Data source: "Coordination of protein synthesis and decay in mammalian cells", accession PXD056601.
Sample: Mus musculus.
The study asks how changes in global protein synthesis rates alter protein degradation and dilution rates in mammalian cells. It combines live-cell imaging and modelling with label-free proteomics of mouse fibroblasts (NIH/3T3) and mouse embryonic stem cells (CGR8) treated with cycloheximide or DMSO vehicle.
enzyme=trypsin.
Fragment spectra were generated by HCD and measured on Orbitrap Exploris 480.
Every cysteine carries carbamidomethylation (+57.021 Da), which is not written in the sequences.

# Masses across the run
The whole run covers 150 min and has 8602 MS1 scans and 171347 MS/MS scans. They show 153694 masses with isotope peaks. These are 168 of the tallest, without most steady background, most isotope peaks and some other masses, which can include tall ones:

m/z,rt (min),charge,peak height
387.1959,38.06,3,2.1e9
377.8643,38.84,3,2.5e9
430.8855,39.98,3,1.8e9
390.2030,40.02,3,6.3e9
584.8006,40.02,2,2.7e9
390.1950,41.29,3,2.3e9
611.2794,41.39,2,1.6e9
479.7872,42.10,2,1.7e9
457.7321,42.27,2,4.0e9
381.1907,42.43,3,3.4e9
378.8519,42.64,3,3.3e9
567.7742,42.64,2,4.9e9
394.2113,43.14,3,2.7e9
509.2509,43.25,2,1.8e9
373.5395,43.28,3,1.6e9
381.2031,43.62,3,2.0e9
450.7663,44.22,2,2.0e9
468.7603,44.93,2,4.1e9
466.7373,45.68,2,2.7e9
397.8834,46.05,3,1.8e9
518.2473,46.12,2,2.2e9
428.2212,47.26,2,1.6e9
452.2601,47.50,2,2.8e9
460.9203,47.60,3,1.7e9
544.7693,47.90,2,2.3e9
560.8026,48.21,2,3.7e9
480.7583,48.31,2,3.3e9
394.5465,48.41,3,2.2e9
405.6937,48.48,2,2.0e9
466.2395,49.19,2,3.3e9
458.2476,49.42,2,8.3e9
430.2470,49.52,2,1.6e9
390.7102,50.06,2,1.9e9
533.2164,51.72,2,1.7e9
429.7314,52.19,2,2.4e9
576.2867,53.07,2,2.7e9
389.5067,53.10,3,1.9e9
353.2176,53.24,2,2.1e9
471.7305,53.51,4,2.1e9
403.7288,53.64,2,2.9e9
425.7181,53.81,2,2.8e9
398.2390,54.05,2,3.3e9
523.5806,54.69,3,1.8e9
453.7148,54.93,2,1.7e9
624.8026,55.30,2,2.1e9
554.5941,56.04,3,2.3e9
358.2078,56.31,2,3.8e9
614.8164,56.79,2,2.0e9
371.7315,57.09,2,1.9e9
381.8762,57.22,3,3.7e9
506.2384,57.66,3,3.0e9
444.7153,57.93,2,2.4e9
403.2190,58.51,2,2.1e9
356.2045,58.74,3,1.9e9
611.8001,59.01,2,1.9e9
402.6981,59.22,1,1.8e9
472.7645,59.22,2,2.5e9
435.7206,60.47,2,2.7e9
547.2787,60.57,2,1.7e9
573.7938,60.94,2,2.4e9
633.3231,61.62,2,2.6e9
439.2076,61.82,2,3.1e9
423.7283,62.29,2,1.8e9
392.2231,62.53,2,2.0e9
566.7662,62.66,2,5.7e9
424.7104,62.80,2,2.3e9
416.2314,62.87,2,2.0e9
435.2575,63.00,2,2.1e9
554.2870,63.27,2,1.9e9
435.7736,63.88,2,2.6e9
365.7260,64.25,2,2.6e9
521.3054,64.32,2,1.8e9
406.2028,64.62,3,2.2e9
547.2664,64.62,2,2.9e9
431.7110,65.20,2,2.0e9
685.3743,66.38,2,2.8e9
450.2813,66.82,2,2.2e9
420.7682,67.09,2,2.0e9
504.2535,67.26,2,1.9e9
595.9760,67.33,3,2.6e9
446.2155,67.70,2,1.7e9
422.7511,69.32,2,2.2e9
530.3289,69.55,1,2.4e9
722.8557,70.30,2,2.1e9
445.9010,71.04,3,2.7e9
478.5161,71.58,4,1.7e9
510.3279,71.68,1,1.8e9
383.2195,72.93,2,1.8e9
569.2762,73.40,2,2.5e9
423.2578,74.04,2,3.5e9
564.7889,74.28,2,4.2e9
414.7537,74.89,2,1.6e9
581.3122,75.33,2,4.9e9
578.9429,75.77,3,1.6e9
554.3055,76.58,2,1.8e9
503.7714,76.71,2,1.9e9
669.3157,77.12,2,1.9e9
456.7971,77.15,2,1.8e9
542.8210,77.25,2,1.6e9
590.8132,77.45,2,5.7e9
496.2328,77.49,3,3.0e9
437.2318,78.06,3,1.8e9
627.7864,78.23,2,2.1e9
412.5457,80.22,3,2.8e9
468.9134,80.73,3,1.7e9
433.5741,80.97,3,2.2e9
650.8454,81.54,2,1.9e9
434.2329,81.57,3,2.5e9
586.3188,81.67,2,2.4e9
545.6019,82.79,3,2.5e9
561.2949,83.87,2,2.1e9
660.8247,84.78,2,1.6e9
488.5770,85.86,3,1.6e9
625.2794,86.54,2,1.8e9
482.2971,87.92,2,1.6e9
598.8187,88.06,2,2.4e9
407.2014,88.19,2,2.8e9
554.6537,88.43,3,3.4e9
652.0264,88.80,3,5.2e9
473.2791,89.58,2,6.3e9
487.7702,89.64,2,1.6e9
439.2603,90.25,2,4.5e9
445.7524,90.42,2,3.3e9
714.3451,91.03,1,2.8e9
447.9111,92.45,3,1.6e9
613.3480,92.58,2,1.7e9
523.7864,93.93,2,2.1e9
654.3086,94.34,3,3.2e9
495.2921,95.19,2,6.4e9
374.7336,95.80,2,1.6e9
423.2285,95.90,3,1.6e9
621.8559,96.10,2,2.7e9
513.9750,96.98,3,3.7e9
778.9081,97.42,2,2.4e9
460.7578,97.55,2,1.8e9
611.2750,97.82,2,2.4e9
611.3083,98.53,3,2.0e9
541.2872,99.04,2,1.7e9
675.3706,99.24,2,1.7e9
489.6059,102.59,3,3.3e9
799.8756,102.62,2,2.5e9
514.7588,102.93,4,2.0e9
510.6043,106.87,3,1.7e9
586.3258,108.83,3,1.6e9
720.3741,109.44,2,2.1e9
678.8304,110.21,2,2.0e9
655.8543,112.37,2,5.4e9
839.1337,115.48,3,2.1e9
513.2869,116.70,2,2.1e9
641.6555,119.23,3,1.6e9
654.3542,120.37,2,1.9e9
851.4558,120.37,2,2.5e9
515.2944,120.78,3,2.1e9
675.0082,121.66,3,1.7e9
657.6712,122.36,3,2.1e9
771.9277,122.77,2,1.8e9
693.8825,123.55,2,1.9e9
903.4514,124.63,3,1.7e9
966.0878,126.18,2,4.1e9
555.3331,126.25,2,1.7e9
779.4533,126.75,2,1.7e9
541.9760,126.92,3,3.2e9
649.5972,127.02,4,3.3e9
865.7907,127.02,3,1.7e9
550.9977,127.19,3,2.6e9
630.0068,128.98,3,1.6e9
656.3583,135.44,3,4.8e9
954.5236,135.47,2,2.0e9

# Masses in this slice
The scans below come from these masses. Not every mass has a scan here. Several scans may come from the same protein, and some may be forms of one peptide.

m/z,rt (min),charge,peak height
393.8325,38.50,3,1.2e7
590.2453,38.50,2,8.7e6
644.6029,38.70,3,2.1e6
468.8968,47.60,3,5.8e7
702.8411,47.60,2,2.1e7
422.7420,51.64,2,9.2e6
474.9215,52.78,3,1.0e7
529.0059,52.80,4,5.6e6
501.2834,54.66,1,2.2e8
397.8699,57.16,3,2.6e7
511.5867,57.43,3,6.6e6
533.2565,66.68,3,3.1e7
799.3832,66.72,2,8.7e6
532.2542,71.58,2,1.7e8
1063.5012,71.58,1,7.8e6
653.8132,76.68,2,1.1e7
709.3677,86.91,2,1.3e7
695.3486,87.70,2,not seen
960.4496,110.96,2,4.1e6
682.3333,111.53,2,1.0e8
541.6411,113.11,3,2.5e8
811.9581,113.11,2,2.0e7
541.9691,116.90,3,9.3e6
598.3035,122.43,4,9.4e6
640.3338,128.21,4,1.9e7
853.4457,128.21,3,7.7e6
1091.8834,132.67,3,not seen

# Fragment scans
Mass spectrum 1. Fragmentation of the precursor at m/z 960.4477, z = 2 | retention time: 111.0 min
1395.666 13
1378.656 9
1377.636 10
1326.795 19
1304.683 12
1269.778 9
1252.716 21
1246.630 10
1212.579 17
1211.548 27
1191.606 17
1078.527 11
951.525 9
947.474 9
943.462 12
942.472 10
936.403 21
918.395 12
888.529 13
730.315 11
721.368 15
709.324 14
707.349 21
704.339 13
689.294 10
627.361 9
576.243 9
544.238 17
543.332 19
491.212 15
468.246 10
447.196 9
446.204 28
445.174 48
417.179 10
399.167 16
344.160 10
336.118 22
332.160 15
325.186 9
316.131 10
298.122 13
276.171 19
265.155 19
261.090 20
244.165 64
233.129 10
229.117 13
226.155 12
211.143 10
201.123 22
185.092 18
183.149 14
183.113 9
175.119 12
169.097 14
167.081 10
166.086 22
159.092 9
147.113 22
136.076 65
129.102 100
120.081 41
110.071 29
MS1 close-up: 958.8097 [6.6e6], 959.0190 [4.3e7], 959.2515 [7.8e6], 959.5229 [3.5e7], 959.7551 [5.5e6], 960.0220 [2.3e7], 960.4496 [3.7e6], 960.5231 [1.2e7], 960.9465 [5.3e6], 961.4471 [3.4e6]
Peak assignments: nothing assigned
Possible identities: no confident match

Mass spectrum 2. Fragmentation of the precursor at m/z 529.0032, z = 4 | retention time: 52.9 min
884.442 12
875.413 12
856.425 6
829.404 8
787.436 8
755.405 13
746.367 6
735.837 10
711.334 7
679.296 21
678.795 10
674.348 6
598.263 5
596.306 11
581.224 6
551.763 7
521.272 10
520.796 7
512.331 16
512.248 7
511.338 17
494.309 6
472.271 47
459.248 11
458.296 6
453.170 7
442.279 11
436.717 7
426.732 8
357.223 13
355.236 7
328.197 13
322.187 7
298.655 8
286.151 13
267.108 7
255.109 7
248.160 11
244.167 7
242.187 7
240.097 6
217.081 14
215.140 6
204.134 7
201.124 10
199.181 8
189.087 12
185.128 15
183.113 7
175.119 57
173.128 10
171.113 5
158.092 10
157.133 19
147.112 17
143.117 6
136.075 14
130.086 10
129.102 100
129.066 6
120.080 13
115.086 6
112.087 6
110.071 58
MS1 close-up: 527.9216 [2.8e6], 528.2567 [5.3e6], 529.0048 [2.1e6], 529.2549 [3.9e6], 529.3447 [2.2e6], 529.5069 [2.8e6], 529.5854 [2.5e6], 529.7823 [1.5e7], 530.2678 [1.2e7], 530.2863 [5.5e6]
Peak assignments: 147.112: y1, 204.134: y2, 267.108: b2, 453.170: b4, 581.224: b5, 129.102: y1-H2O, 130.086: y1-NH3, 551.763: y10-NH3++, 110.071: immonium H
Possible identities:
* HEDAQKAVDEMNGKELNGK, 90%
Source protein: Polyadenylate-binding protein 1 (Pabpc1, P29341)

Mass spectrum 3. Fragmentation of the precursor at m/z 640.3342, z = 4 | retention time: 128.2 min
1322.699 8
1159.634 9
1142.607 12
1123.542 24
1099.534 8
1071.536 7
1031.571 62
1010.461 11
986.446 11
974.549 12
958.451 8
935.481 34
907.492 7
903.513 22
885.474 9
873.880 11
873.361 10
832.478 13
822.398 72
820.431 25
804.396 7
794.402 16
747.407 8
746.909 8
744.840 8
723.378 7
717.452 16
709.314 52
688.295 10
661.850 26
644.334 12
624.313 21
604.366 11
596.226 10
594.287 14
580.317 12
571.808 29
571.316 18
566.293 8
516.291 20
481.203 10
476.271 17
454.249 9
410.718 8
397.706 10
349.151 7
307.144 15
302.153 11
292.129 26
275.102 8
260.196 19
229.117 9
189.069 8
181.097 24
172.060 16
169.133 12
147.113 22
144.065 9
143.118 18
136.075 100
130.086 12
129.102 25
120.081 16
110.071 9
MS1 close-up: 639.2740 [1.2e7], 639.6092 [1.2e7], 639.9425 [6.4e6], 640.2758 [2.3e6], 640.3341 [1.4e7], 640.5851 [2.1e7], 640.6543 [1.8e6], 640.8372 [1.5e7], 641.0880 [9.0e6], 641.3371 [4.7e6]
Peak assignments: 147.113: y1, 260.196: y2, 476.271: y4, 604.366: y5, 717.452: y6, 832.478: y7, 903.513: y8, 974.549: y9, 1031.571: y10, 516.291: y10++, 1159.634: y11, 580.317: y11++, 1322.699: y12, 661.850: y12++, 746.909: y14++, 229.117: b2, 594.287: b5, 709.314: b6, 822.398: b7, 935.481: b8, 1123.542: b10, 129.102: y1-H2O, 130.086: y1-NH3, 1142.607: y11-NH3, 571.316: y11-H2O++, 571.808: y11-NH3++, 566.293: a5, 794.402: a7, 907.492: a8, 189.069: MG internal, 292.129: YQ internal, 302.153: IMG internal, 349.151: YQG internal, 481.203: DLDH internal, 110.071: immonium H, 136.075: immonium Y, 747.407: y14++ isotope
Possible identities:
* IDLDHDLIMGIYQGAADLKSELK, 99%
Source protein: E3 ubiquitin/ISG15 ligase TRIM25 (Trim25, Q61510)

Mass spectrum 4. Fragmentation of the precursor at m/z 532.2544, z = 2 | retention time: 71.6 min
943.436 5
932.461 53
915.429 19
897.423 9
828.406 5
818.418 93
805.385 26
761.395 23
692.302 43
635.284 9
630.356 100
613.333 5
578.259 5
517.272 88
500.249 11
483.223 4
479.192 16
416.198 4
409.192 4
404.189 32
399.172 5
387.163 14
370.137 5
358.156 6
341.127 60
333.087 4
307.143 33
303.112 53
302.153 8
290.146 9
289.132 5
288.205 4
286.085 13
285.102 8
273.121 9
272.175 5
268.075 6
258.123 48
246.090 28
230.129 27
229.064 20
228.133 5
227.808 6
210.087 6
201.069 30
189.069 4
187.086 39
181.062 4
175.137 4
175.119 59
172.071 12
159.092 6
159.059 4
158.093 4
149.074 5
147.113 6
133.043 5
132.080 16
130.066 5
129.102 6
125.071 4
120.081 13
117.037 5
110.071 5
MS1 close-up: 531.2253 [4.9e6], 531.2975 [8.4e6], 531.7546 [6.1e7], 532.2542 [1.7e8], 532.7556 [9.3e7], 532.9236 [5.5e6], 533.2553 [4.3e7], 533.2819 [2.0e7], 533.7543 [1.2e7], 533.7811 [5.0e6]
Peak assignments: 175.119: y1, 290.146: y2, 404.189: y3, 517.272: y4, 630.356: y5, 761.395: y6, 818.418: y7, 932.461: y8, 246.090: b2, 303.112: b3, 158.093: y1-NH3, 273.121: y2-NH3, 387.163: y3-NH3, 500.249: y4-NH3, 613.333: y5-NH3, 915.429: y8-NH3, 229.064: b2-NH3, 285.102: b3-H2O, 286.085: b3-NH3, 172.071: NG internal, 189.069: GM internal, 228.133: LN internal, 302.153: GML internal, 416.198: NGML internal
Possible identities:
* MNGMLLNDR, 99%
Source protein: Polyadenylate-binding protein 1 (Pabpc1, P29341) (or a close relative)

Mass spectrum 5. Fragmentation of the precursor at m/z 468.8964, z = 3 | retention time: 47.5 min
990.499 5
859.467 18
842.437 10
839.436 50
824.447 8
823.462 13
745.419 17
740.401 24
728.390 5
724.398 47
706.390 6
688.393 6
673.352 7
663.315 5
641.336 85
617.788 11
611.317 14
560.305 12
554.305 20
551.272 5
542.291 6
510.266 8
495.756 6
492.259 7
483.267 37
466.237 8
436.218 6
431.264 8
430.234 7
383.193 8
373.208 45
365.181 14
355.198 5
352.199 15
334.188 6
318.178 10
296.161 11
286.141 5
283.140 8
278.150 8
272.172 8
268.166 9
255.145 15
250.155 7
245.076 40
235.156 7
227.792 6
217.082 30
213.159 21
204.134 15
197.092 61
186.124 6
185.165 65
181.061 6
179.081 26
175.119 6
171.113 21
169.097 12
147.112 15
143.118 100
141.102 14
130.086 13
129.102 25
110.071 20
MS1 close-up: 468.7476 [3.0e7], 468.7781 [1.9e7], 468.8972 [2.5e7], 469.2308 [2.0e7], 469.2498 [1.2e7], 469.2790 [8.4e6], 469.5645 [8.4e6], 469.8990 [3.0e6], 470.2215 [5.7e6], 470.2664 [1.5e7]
Peak assignments: 147.112: y1, 204.134: y2, 318.178: y3, 431.264: y4, 560.305: y5, 688.393: y6, 745.419: y7, 373.208: y7++, 859.467: y8, 430.234: y8++, 990.499: y9, 495.756: y9++, 617.788: y11++, 171.113: b2, 286.141: b3, 129.102: y1-H2O, 130.086: y1-NH3, 186.124: y2-H2O, 542.291: y5-H2O, 728.390: y7-NH3, 842.437: y8-NH3, 551.272: y10-H2O++, 143.118: a2
Possible identities:
* AVDEMNGKELNGK, 99%
Source protein: Polyadenylate-binding protein 1 (Pabpc1, P29341)
Looks chimeric with: LVLTHPEK/2 at m/z 468.78, with 213.159: b2, 510.266: y4, 611.317: y5, 724.398: y6, 823.462: y7

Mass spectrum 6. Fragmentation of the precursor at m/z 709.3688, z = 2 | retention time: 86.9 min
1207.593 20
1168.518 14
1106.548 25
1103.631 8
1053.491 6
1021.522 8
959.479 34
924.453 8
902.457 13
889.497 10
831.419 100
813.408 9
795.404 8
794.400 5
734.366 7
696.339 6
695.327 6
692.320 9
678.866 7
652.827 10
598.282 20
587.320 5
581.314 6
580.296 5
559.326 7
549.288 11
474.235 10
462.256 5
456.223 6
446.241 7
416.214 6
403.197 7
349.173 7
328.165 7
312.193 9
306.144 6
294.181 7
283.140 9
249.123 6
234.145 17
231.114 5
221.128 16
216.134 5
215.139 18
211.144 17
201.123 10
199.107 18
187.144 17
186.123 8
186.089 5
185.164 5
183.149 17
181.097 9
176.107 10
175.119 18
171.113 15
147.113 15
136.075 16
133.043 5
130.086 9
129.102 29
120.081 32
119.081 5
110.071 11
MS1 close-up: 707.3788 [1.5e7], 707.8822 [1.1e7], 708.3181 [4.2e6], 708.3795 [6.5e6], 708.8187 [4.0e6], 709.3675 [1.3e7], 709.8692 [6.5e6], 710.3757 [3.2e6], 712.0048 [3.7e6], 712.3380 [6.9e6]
Peak assignments: 147.113: y1, 234.145: y2, 349.173: y3, 462.256: y4, 549.288: y5, 734.366: y7, 831.419: y8, 416.214: y8++, 902.457: y9, 959.479: y10, 1106.548: y11, 1207.593: y12, 652.827: y13++, 211.144: b2, 312.193: b3, 587.320: b6, 129.102: y1-H2O, 130.086: y1-NH3, 216.134: y2-H2O, 813.408: y8-H2O, 294.181: b3-H2O, 183.149: a2, 559.326: a6, 171.113: PT-CO internal, 181.097: PT-H2O internal, 186.089: GQ internal, 199.107: PT internal, 201.123: SL internal, 221.128: TF-CO internal, 231.114: TF-H2O internal, 249.123: TF internal, 283.140: PGQ internal, 306.144: TFG internal, 403.197: PTFG internal, 474.235: PTFGA internal, 598.282: PGQSLD internal, 120.081: immonium F
Possible identities:
* LPTFGAPGQSLDSK, 99%
Source protein: E3 ubiquitin/ISG15 ligase TRIM25 (Trim25, Q61510)

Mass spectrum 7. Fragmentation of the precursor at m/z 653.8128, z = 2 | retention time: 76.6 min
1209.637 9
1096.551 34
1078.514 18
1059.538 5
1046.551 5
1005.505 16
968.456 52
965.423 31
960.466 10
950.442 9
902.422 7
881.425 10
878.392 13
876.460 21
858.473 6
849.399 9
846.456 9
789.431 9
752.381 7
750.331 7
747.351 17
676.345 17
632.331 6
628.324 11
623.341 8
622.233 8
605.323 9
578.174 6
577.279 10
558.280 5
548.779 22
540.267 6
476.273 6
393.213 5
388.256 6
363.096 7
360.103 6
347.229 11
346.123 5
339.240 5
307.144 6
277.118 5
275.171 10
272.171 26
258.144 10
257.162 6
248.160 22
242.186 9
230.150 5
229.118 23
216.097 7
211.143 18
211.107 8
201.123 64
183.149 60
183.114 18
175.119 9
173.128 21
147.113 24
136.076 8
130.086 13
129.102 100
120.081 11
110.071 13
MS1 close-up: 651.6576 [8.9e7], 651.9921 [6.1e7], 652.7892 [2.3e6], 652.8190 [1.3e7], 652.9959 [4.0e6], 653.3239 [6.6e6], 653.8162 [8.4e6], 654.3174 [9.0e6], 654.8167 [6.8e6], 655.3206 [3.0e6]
Peak assignments: 147.113: y1, 275.171: y2, 388.256: y3, 632.331: y5, 747.351: y6, 878.392: y7, 965.423: y8, 1078.514: y9, 229.118: b2, 129.102: y1-H2O, 130.086: y1-NH3, 257.162: y2-H2O, 258.144: y2-NH3, 211.107: b2-H2O, 201.123: a2, 360.103: DDE internal
Possible identities:
* EVLSMDDEIQK, 99%
Source protein: Glutamine--fructose-6-phosphate aminotransferase [isomerizing] 1 (Gfpt1, P47856)

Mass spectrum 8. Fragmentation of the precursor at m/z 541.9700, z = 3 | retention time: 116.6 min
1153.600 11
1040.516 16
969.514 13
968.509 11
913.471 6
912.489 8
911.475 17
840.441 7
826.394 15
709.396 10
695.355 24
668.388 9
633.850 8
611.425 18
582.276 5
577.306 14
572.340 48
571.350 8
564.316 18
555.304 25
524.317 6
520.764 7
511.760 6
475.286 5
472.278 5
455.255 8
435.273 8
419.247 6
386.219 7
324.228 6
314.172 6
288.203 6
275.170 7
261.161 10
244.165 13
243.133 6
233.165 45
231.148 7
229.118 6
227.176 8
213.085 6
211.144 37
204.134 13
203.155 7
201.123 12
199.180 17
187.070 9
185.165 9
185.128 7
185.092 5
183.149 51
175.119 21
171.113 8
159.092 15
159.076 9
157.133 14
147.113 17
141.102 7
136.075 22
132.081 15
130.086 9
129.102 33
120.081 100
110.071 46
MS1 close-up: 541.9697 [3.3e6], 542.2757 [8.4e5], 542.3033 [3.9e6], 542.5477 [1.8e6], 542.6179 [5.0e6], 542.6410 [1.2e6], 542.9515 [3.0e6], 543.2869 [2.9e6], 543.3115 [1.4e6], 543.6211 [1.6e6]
Peak assignments: 147.113: y1, 204.134: y2, 275.170: y3, 475.286: y5, 572.340: y6, 709.396: y7, 840.441: y8, 911.475: y9, 1040.516: y10, 520.764: y10++, 1153.600: y11, 577.306: y11++, 633.850: y12++, 261.161: b2, 129.102: y1-H2O, 130.086: y1-NH3, 511.760: y10-H2O++, 233.165: a2, 157.133: LA-CO internal, 183.149: PL-CO internal, 185.092: PS internal, 185.128: LA internal, 199.180: LI-CO internal, 201.123: SL internal, 211.144: PL internal, 227.176: LI internal, 243.133: IQ[Deamidated] internal, 314.172: IQ[Deamidated]A internal, 324.228: PLI internal, 110.071: immonium H, 120.081: immonium F
Possible identities:
* LFPLIQ[Deamidated]AMHPSLAGK, 99%
Source protein: Polyadenylate-binding protein 1 (Pabpc1, P29341)

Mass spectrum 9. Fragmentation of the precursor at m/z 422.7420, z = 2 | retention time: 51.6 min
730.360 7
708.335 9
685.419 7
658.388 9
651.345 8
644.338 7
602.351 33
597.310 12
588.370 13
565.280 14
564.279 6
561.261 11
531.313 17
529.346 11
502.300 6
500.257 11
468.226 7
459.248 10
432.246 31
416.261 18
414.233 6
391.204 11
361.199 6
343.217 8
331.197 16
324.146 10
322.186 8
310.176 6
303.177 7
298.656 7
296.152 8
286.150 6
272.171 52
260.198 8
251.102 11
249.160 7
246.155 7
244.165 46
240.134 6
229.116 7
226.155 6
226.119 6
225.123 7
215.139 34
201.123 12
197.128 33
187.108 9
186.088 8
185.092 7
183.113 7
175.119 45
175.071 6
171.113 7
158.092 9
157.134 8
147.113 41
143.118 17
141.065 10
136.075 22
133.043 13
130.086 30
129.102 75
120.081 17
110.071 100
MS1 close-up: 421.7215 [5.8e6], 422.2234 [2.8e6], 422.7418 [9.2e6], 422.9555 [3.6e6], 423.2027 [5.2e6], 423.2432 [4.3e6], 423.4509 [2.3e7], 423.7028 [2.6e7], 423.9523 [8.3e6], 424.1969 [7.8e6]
Peak assignments: 147.113: y1, 244.165: y2, 331.197: y3, 432.246: y4, 531.313: y5, 602.351: y6, 129.102: y1-H2O, 130.086: y1-NH3, 226.155: y2-H2O, 225.123: b2-H2O, 215.139: a2, 414.233: precursor-NH3++
Possible identities:
* ELAVTSPK, 99%
Source protein: Protein N-terminal asparagine amidohydrolase (Ntan1, Q64311)

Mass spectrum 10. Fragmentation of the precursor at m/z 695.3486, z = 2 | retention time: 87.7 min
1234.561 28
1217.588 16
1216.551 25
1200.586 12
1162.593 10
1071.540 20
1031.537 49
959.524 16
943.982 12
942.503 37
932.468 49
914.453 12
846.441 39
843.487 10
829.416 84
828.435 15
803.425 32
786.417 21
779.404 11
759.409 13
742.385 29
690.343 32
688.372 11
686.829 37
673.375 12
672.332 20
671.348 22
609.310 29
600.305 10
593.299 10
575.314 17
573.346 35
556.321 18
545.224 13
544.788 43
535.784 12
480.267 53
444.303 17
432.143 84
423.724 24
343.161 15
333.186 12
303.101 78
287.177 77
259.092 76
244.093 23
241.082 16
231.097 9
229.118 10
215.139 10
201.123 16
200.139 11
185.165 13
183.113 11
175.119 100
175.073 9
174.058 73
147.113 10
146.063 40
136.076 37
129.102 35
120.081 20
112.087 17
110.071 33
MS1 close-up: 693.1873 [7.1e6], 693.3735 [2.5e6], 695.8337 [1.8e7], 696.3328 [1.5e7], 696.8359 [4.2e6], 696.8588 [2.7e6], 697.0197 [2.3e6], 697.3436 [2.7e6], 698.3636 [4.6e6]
Peak assignments: 175.119: y1, 573.346: y4, 688.372: y5, 229.118: b2, 556.321: y4-NH3, 671.348: y5-NH3, 343.161: b6-NH3++, 201.123: a2, 686.829: precursor-NH3++, 112.087: immonium R-NH3
Possible identities:
* LDTKDEDRLER, 80%

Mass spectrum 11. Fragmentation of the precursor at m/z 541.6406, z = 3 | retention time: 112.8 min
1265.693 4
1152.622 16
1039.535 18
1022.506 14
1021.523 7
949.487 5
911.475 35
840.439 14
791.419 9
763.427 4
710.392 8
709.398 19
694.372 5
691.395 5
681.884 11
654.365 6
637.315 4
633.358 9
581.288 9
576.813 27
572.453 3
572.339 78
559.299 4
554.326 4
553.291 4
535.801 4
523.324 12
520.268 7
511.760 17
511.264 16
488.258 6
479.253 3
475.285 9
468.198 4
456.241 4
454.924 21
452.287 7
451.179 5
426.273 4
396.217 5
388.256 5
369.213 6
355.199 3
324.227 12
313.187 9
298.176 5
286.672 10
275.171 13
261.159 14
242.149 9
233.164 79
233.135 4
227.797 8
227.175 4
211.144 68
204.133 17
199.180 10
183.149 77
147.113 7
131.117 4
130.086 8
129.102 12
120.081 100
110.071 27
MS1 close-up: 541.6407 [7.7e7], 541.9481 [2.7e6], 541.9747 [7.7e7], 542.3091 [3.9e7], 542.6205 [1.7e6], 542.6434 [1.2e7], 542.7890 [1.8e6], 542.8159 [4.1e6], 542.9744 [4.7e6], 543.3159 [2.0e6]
Against scan 8, the neutral mass is about 0.99 Da lighter. The peaks in common include scan 8's y1, y2, y3, y5, y6, y7, y8 and y9. Moved by the same mass, divided by the ion's charge: scan 8's y10 to 1039.535, y10++ to 520.268, y11 to 1152.622, y11++ to 576.813, y12++ to 633.358.
Peak assignments: 147.113: y1, 204.133: y2, 275.171: y3, 388.256: y4, 475.285: y5, 572.339: y6, 286.672: y6++, 709.398: y7, 355.199: y7++, 840.439: y8, 911.475: y9, 456.241: y9++, 1039.535: y10, 520.268: y10++, 1152.622: y11, 576.813: y11++, 1265.693: y12, 633.358: y12++, 681.884: y13++, 454.924: y13+++, 261.159: b2, 710.392: b13++, 129.102: y1-H2O, 130.086: y1-NH3, 554.326: y6-H2O, 691.395: y7-H2O, 1021.523: y10-H2O, 1022.506: y10-NH3, 511.264: y10-H2O++, 511.760: y10-NH3++, 233.164: a2, 183.149: PL-CO internal, 199.180: LI-CO internal, 211.144: PL internal, 227.175: LI internal, 242.149: IQ internal, 298.176: PSL internal, 313.187: IQA internal, 324.227: PLI internal, 369.213: PSLA internal, 426.273: LIQA internal, 452.287: PLIQ internal, 523.324: PLIQA internal, 654.365: PLIQAM internal, 110.071: immonium H, 120.081: immonium F
Possible identities:
* LFPLIQAMHPSLAGK, 99%
Source protein: Polyadenylate-binding protein 1 (Pabpc1, P29341)

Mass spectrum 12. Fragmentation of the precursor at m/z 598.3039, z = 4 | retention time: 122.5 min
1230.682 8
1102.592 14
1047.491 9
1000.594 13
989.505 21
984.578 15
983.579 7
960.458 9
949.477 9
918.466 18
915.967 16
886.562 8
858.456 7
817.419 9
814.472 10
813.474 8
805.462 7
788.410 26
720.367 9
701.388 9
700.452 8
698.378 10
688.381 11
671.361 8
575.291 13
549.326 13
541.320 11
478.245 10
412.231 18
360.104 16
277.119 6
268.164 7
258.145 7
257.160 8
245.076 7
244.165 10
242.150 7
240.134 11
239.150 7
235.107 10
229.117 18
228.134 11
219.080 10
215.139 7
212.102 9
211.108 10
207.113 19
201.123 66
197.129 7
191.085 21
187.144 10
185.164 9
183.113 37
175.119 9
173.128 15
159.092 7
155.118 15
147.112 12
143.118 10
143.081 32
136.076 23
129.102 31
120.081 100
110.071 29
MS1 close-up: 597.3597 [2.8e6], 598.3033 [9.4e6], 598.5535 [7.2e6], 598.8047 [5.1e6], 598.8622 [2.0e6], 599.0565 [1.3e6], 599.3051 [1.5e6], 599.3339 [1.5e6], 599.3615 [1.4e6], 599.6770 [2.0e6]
Peak assignments: 147.112: y1, 412.231: y3, 575.291: y4, 688.381: y5, 817.419: y6, 918.466: y7, 989.505: y8, 1102.592: y9, 1230.682: y10, 858.456: y14++, 915.967: y15++, 229.117: b2, 129.102: y1-H2O, 257.160: y2-H2O, 258.145: y2-NH3, 211.108: b2-H2O, 201.123: a2, 360.104: DDE internal, 110.071: immonium H, 136.076: immonium Y
Possible identities:
* EVLSMDDEIQKLATELYHQK, 99%
Source protein: Glutamine--fructose-6-phosphate aminotransferase [isomerizing] 1 (Gfpt1, P47856)

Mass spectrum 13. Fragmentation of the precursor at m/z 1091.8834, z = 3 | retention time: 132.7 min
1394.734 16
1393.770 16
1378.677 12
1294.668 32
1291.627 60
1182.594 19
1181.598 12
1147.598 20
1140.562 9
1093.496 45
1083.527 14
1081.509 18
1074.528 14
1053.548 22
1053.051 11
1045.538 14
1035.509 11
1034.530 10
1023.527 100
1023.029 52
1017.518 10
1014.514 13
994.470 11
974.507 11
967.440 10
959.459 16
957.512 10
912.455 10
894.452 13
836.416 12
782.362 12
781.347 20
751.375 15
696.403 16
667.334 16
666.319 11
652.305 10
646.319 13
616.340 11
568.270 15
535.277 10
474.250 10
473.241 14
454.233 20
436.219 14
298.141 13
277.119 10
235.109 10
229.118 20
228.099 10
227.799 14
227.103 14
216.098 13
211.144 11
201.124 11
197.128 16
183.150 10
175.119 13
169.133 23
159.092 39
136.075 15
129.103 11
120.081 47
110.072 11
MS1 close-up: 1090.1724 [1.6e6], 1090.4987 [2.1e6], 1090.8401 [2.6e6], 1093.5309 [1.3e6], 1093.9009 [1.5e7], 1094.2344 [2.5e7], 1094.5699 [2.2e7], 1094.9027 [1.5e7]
Peak assignments: nothing assigned
Possible identities: none found

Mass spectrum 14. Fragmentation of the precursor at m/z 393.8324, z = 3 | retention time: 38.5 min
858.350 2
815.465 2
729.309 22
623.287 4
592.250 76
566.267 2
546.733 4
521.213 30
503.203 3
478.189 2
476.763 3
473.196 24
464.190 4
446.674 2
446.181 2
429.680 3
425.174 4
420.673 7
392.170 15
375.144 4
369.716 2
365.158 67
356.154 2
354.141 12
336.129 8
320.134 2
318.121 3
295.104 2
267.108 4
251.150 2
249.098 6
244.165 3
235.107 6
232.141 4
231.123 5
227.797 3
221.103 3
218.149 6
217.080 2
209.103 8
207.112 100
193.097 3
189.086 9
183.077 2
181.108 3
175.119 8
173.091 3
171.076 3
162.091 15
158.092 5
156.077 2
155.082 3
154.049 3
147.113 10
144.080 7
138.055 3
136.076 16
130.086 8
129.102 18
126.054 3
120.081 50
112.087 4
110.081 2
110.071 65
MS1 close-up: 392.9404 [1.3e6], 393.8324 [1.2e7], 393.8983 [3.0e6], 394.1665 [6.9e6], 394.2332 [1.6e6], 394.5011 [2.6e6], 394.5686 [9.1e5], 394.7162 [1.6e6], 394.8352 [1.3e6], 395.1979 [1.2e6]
Peak assignments: 175.119: y1, 232.141: y2, 392.170: y3, 521.213: y4, 592.250: y5, 729.309: y6, 365.158: y6++, 858.350: y7, 429.680: y7++, 473.196: y8++, 546.733: y9++, 235.107: b2, 158.092: y1-NH3, 375.144: y3-NH3, 503.203: y4-H2O, 356.154: y6-H2O++, 420.673: y7-H2O++, 464.190: y8-H2O++, 207.112: a2, 181.108: HA-CO internal, 189.086: SE-CO internal, 209.103: HA internal, 217.080: SE internal, 249.098: EH-H2O internal, 267.108: EH internal, 336.129: SEH-H2O internal, 354.141: SEH internal, 425.174: SEHA internal, 110.071: immonium H, 112.087: immonium R-NH3, 120.081: immonium F
Possible identities:
* SFSEHAECGR, 99%
Source protein: Protein N-terminal asparagine amidohydrolase (Ntan1, Q64311)

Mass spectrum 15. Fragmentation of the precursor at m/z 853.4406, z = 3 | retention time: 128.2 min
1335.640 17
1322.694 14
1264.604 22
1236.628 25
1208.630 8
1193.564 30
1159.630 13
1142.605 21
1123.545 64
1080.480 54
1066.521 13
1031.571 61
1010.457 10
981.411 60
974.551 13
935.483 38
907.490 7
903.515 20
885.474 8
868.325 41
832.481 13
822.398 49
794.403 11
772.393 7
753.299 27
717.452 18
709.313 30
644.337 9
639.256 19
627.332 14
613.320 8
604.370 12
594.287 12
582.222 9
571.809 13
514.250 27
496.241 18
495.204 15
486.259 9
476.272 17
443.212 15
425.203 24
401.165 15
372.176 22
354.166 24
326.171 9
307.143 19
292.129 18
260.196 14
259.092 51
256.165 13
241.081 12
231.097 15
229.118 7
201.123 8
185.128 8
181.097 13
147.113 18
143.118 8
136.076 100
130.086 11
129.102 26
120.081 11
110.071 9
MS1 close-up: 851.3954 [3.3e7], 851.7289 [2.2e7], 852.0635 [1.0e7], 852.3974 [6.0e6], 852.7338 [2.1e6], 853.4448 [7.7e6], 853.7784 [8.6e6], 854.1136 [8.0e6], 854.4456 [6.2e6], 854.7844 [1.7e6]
The same neutral mass as scan 3, in a different charge state and at about the same time. The peaks in common include scan 3's y5, y6, y7, y8, y9, y10, y11 and y12.
Peak assignments: 147.113: y1, 260.196: y2, 476.272: y4, 604.370: y5, 717.452: y6, 832.481: y7, 903.515: y8, 974.551: y9, 1031.571: y10, 1159.630: y11, 1322.694: y12, 229.118: b2, 594.287: b5, 709.313: b6, 822.398: b7, 935.483: b8, 1066.521: b9, 1123.545: b10, 1236.628: b11, 129.102: y1-H2O, 130.086: y1-NH3, 1142.605: y11-NH3, 571.809: y11-NH3++, 201.123: a2, 794.403: a7, 907.490: a8, 1208.630: a11, 292.129: YQ internal, 110.071: immonium H, 136.076: immonium Y
Possible identities:
* IDLDHDLIMGIYQGAADLKSELK, 99%
Source protein: E3 ubiquitin/ISG15 ligase TRIM25 (Trim25, Q61510)

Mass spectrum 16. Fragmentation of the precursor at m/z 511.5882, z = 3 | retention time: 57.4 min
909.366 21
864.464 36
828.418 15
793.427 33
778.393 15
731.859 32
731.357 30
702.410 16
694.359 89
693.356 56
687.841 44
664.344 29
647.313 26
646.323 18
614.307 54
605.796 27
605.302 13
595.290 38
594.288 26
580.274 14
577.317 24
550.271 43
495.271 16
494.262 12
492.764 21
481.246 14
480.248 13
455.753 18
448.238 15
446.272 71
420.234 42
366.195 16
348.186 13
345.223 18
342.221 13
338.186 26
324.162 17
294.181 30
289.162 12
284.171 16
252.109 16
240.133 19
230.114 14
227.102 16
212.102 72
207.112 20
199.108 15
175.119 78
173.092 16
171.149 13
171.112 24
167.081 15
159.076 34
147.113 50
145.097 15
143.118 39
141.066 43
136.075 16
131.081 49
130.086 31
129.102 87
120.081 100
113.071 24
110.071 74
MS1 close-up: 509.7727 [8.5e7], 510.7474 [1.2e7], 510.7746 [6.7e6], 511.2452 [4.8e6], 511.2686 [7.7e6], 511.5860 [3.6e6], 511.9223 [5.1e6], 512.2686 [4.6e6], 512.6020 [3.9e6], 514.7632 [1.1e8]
Peak assignments: 175.119: y1, 828.418: y7, 492.764: y8++, 614.307: y10++, 687.841: y11++, 731.357: y12++, 159.076: b2, 605.302: y10-H2O++, 605.796: y10-NH3++, 141.066: b2-H2O, 131.081: a2, 120.081: immonium F, 731.859: y12++ isotope
Possible identities:
* ASFQDRGPEEQLR, 99%
Source protein: Protein N-terminal asparagine amidohydrolase (Ntan1, Q64311)
Looks chimeric with: GTAVVNGEFK/2 at m/z 511.27, with 147.113: y1, 230.114: b3, 294.181: y2, 480.248: y4, 594.288: y5, 693.356: y6

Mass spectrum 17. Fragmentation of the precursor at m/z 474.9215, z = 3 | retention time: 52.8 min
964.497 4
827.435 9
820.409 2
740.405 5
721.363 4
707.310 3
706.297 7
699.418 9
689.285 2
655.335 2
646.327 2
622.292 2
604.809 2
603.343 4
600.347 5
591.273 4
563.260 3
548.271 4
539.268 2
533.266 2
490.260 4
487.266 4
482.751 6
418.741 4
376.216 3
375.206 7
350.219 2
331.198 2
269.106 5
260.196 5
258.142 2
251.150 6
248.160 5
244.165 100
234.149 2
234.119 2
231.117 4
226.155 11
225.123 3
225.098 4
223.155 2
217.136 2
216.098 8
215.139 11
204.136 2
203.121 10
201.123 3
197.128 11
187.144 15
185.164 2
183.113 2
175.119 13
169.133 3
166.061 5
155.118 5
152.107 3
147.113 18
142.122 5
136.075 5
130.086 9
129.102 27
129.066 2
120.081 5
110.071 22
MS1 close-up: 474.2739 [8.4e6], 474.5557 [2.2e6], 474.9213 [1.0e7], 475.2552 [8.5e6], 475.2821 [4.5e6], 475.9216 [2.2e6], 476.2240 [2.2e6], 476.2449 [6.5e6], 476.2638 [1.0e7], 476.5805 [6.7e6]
Peak assignments: 147.113: y1, 248.160: y2, 376.216: y4, 490.260: y5, 603.343: y6, 740.405: y7, 827.435: y8, 964.497: y9, 482.751: y9++, 548.271: y10++, 604.809: y11++, 655.335: y12++, 215.139: b2, 820.409: b7, 129.102: y1-H2O, 130.086: y1-NH3, 539.268: y10-H2O++, 646.327: y12-H2O++, 197.128: b2-H2O, 187.144: a2, 110.071: immonium H
Possible identities:
* LTIMHSHINGATK, 99%
Source protein: E3 ubiquitin/ISG15 ligase TRIM25 (Trim25, Q61510)

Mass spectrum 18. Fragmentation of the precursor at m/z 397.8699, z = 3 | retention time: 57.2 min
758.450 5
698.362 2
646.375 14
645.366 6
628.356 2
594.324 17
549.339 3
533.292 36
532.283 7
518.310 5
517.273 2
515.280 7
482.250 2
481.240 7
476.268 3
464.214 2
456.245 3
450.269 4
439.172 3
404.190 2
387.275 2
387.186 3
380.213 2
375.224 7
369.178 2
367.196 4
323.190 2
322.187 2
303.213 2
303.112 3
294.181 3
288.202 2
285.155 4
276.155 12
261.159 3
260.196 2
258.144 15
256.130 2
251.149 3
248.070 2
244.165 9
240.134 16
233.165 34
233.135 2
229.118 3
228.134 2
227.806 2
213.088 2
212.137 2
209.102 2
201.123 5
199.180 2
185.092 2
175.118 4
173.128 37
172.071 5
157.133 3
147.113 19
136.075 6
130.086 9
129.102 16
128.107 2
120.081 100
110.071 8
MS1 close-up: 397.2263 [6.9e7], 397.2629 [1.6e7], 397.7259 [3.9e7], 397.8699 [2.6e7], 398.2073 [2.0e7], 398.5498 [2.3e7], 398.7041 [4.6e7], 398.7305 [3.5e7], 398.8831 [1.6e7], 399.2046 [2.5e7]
Compared with scan 4, this peptide measures about 128.09 Da heavier. Shared peaks include scan 4's b3. Shifted by that mass: scan 4's y1 to 303.213 (y2 here), y3 to 532.283 (y4 here), y4 to 645.366 (y5 here), y5 to 758.450 (y6 here).
Peak assignments: 147.113: y1, 303.213: y2, 532.283: y4, 645.366: y5, 323.190: y5++, 758.450: y6, 303.112: b3, 129.102: y1-H2O, 130.086: y1-NH3
Possible identities:
* MNGMLLNDRK, 90%
Source protein: Polyadenylate-binding protein 1 (Pabpc1, P29341) (or a close relative)

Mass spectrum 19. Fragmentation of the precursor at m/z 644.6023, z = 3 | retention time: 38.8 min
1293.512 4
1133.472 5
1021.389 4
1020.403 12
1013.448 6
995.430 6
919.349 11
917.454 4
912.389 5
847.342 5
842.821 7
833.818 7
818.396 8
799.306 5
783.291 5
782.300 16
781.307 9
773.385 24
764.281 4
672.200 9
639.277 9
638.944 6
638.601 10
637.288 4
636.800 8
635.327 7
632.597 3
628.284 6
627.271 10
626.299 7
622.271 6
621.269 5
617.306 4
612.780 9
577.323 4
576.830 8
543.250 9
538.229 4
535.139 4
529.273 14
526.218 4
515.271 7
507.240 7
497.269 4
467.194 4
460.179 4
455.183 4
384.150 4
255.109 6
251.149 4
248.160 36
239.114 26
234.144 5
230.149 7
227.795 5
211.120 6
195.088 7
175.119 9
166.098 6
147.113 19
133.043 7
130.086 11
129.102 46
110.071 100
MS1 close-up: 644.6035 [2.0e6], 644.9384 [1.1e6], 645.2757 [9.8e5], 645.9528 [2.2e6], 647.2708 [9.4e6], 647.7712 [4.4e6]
Peak assignments: 147.113: y1, 248.160: y2, 507.240: y5, 622.271: y6, 782.300: y7, 919.349: y8, 460.179: y8++, 1020.403: y9, 1133.472: y10, 1293.512: y11, 847.342: y16++, 239.114: b2, 467.194: b5, 538.229: b6, 639.277: b7, 799.306: b8, 912.389: b9, 1013.448: b10, 842.821: b16++, 129.102: y1-H2O, 130.086: y1-NH3, 230.149: y2-H2O, 764.281: y7-H2O, 621.269: b7-H2O, 781.307: b8-H2O, 995.430: b10-H2O, 833.818: b16-H2O++, 211.120: a2, 638.601: precursor-H2O+++, 110.071: immonium H, 133.043: immonium C(cam)
Possible identities:
* HTGNGATCLTHCDGSDTK, 99%
Source protein: Protein N-terminal asparagine amidohydrolase (Ntan1, Q64311)

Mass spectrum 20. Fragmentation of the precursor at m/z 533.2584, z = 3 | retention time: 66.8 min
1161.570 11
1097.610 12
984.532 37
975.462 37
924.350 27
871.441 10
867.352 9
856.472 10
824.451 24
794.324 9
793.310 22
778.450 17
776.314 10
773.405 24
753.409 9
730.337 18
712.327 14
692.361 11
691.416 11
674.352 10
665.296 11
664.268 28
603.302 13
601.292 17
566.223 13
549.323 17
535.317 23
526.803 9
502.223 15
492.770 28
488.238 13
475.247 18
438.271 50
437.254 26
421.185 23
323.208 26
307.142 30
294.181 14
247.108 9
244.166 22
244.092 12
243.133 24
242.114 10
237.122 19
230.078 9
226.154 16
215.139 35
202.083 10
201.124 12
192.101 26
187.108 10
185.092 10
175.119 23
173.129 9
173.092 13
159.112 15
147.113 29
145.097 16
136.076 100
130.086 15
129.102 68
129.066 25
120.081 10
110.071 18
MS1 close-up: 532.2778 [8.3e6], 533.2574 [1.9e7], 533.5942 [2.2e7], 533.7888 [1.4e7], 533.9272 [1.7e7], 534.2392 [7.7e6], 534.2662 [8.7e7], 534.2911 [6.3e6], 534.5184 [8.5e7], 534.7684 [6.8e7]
Peak assignments: 175.119: y1, 475.247: y3, 603.302: y4, 773.405: y6, 975.462: y8, 488.238: y8++, 1161.570: y10, 712.327: b13++, 247.108: b2-H2O, 237.122: a2, 110.071: immonium H, 136.076: immonium Y
Possible identities:
* YTTASVSDGLQHYR, 90%
Source protein: E3 ubiquitin/ISG15 ligase TRIM25 (Trim25, Q61510)

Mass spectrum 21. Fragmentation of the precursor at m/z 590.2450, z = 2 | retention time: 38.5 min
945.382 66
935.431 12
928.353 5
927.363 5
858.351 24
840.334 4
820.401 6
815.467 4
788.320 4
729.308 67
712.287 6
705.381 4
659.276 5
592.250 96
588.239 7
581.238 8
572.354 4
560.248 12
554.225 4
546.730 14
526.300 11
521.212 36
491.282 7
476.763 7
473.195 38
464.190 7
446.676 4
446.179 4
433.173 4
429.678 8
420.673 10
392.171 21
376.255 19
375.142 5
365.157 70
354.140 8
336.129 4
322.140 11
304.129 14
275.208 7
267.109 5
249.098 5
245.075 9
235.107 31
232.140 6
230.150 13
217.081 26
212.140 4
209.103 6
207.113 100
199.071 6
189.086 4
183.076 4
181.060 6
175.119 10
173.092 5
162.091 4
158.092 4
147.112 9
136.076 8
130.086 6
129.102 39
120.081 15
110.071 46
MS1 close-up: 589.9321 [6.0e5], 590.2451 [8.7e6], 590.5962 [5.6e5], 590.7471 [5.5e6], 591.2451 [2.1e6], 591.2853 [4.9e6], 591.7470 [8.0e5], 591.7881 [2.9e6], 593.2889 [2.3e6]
Same neutral mass as scan 14, in a different charge state and at about the same time. The peaks in common include scan 14's y4, y5, y6, y6++, y7, y7++, y8++ and y9++.
Peak assignments: 175.119: y1, 232.140: y2, 392.171: y3, 521.212: y4, 592.250: y5, 729.308: y6, 365.157: y6++, 858.351: y7, 429.678: y7++, 945.382: y8, 473.195: y8++, 546.730: y9++, 235.107: b2, 322.140: b3, 588.239: b5, 659.276: b6, 788.320: b7, 158.092: y1-NH3, 375.142: y3-NH3, 712.287: y6-NH3, 840.334: y7-H2O, 420.673: y7-H2O++, 928.353: y8-NH3, 464.190: y8-H2O++, 304.129: b3-H2O, 433.173: b4-H2O, 207.113: a2, 560.248: a5, 581.238: precursor-H2O++, 189.086: SE-CO internal, 199.071: SE-H2O internal, 209.103: HA internal, 217.081: SE internal, 249.098: EH-H2O internal, 267.109: EH internal, 336.129: SEH-H2O internal, 354.140: SEH internal, 110.071: immonium H, 120.081: immonium F
Possible identities:
* SFSEHAECGR, 99%
Source protein: Protein N-terminal asparagine amidohydrolase (Ntan1, Q64311)

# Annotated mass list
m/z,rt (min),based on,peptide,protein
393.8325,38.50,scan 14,SFSEHAECGR,Ntan1
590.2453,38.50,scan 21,SFSEHAECGR,Ntan1
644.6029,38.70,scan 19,HTGNGATCLTHCDGSDTK,Ntan1
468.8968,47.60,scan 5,AVDEMNGKELNGK,Pabpc1
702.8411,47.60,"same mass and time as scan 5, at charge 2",AVDEMNGKELNGK,Pabpc1
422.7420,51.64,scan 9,ELAVTSPK,Ntan1
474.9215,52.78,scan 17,LTIMHSHINGATK,Trim25
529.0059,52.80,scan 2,HEDAQKAVDEMNGKELNGK,Pabpc1
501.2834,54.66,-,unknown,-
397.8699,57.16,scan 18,MNGMLLNDRK,Pabpc1 (or a close relative)
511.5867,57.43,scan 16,ASFQDRGPEEQLR,Ntan1
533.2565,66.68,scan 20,YTTASVSDGLQHYR,Trim25
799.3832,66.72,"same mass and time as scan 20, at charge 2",YTTASVSDGLQHYR,Trim25
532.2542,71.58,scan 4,MNGMLLNDR,Pabpc1 (or a close relative)
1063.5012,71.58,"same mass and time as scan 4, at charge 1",MNGMLLNDR,Pabpc1 (or a close relative)
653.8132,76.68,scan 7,EVLSMDDEIQK,Gfpt1
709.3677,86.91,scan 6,LPTFGAPGQSLDSK,Trim25
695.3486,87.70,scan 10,LDTKDEDRLER (uncertain),-
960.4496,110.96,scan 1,unknown,-
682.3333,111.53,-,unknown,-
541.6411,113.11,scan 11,LFPLIQAMHPSLAGK,Pabpc1
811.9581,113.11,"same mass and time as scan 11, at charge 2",LFPLIQAMHPSLAGK,Pabpc1
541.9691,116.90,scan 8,LFPLIQ[Deamidated]AMHPSLAGK,Pabpc1
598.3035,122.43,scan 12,EVLSMDDEIQKLATELYHQK,Gfpt1
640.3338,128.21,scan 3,IDLDHDLIMGIYQGAADLKSELK,Trim25
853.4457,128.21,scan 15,IDLDHDLIMGIYQGAADLKSELK,Trim25
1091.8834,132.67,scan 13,unknown,-

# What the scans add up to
- Scans 2, 4, 5, 8, 11 and 18: 5 peptides of Polyadenylate-binding protein 1 (Pabpc1, P29341). These scans cover residues 158-167, 241-259 and 566-580 of its 636 residues. 2 of the peptides could also come from a close relative.
- Scans 3, 6, 15, 17 and 20: 4 peptides of E3 ubiquitin/ISG15 ligase TRIM25 (Trim25, Q61510). These scans cover residues 205-217, 326-348, 408-421 and 481-494 of its 634 residues.
- Scans 7 and 12: 2 peptides of Glutamine--fructose-6-phosphate aminotransferase [isomerizing] 1 (Gfpt1, P47856). These scans cover residues 535-554 of its 697 residues.
- Scans 9, 14, 16, 19 and 21: 4 peptides of Protein N-terminal asparagine amidohydrolase (Ntan1, Q64311). These scans cover residues 53-60, 82-99, 111-120 and 192-204 of its 310 residues.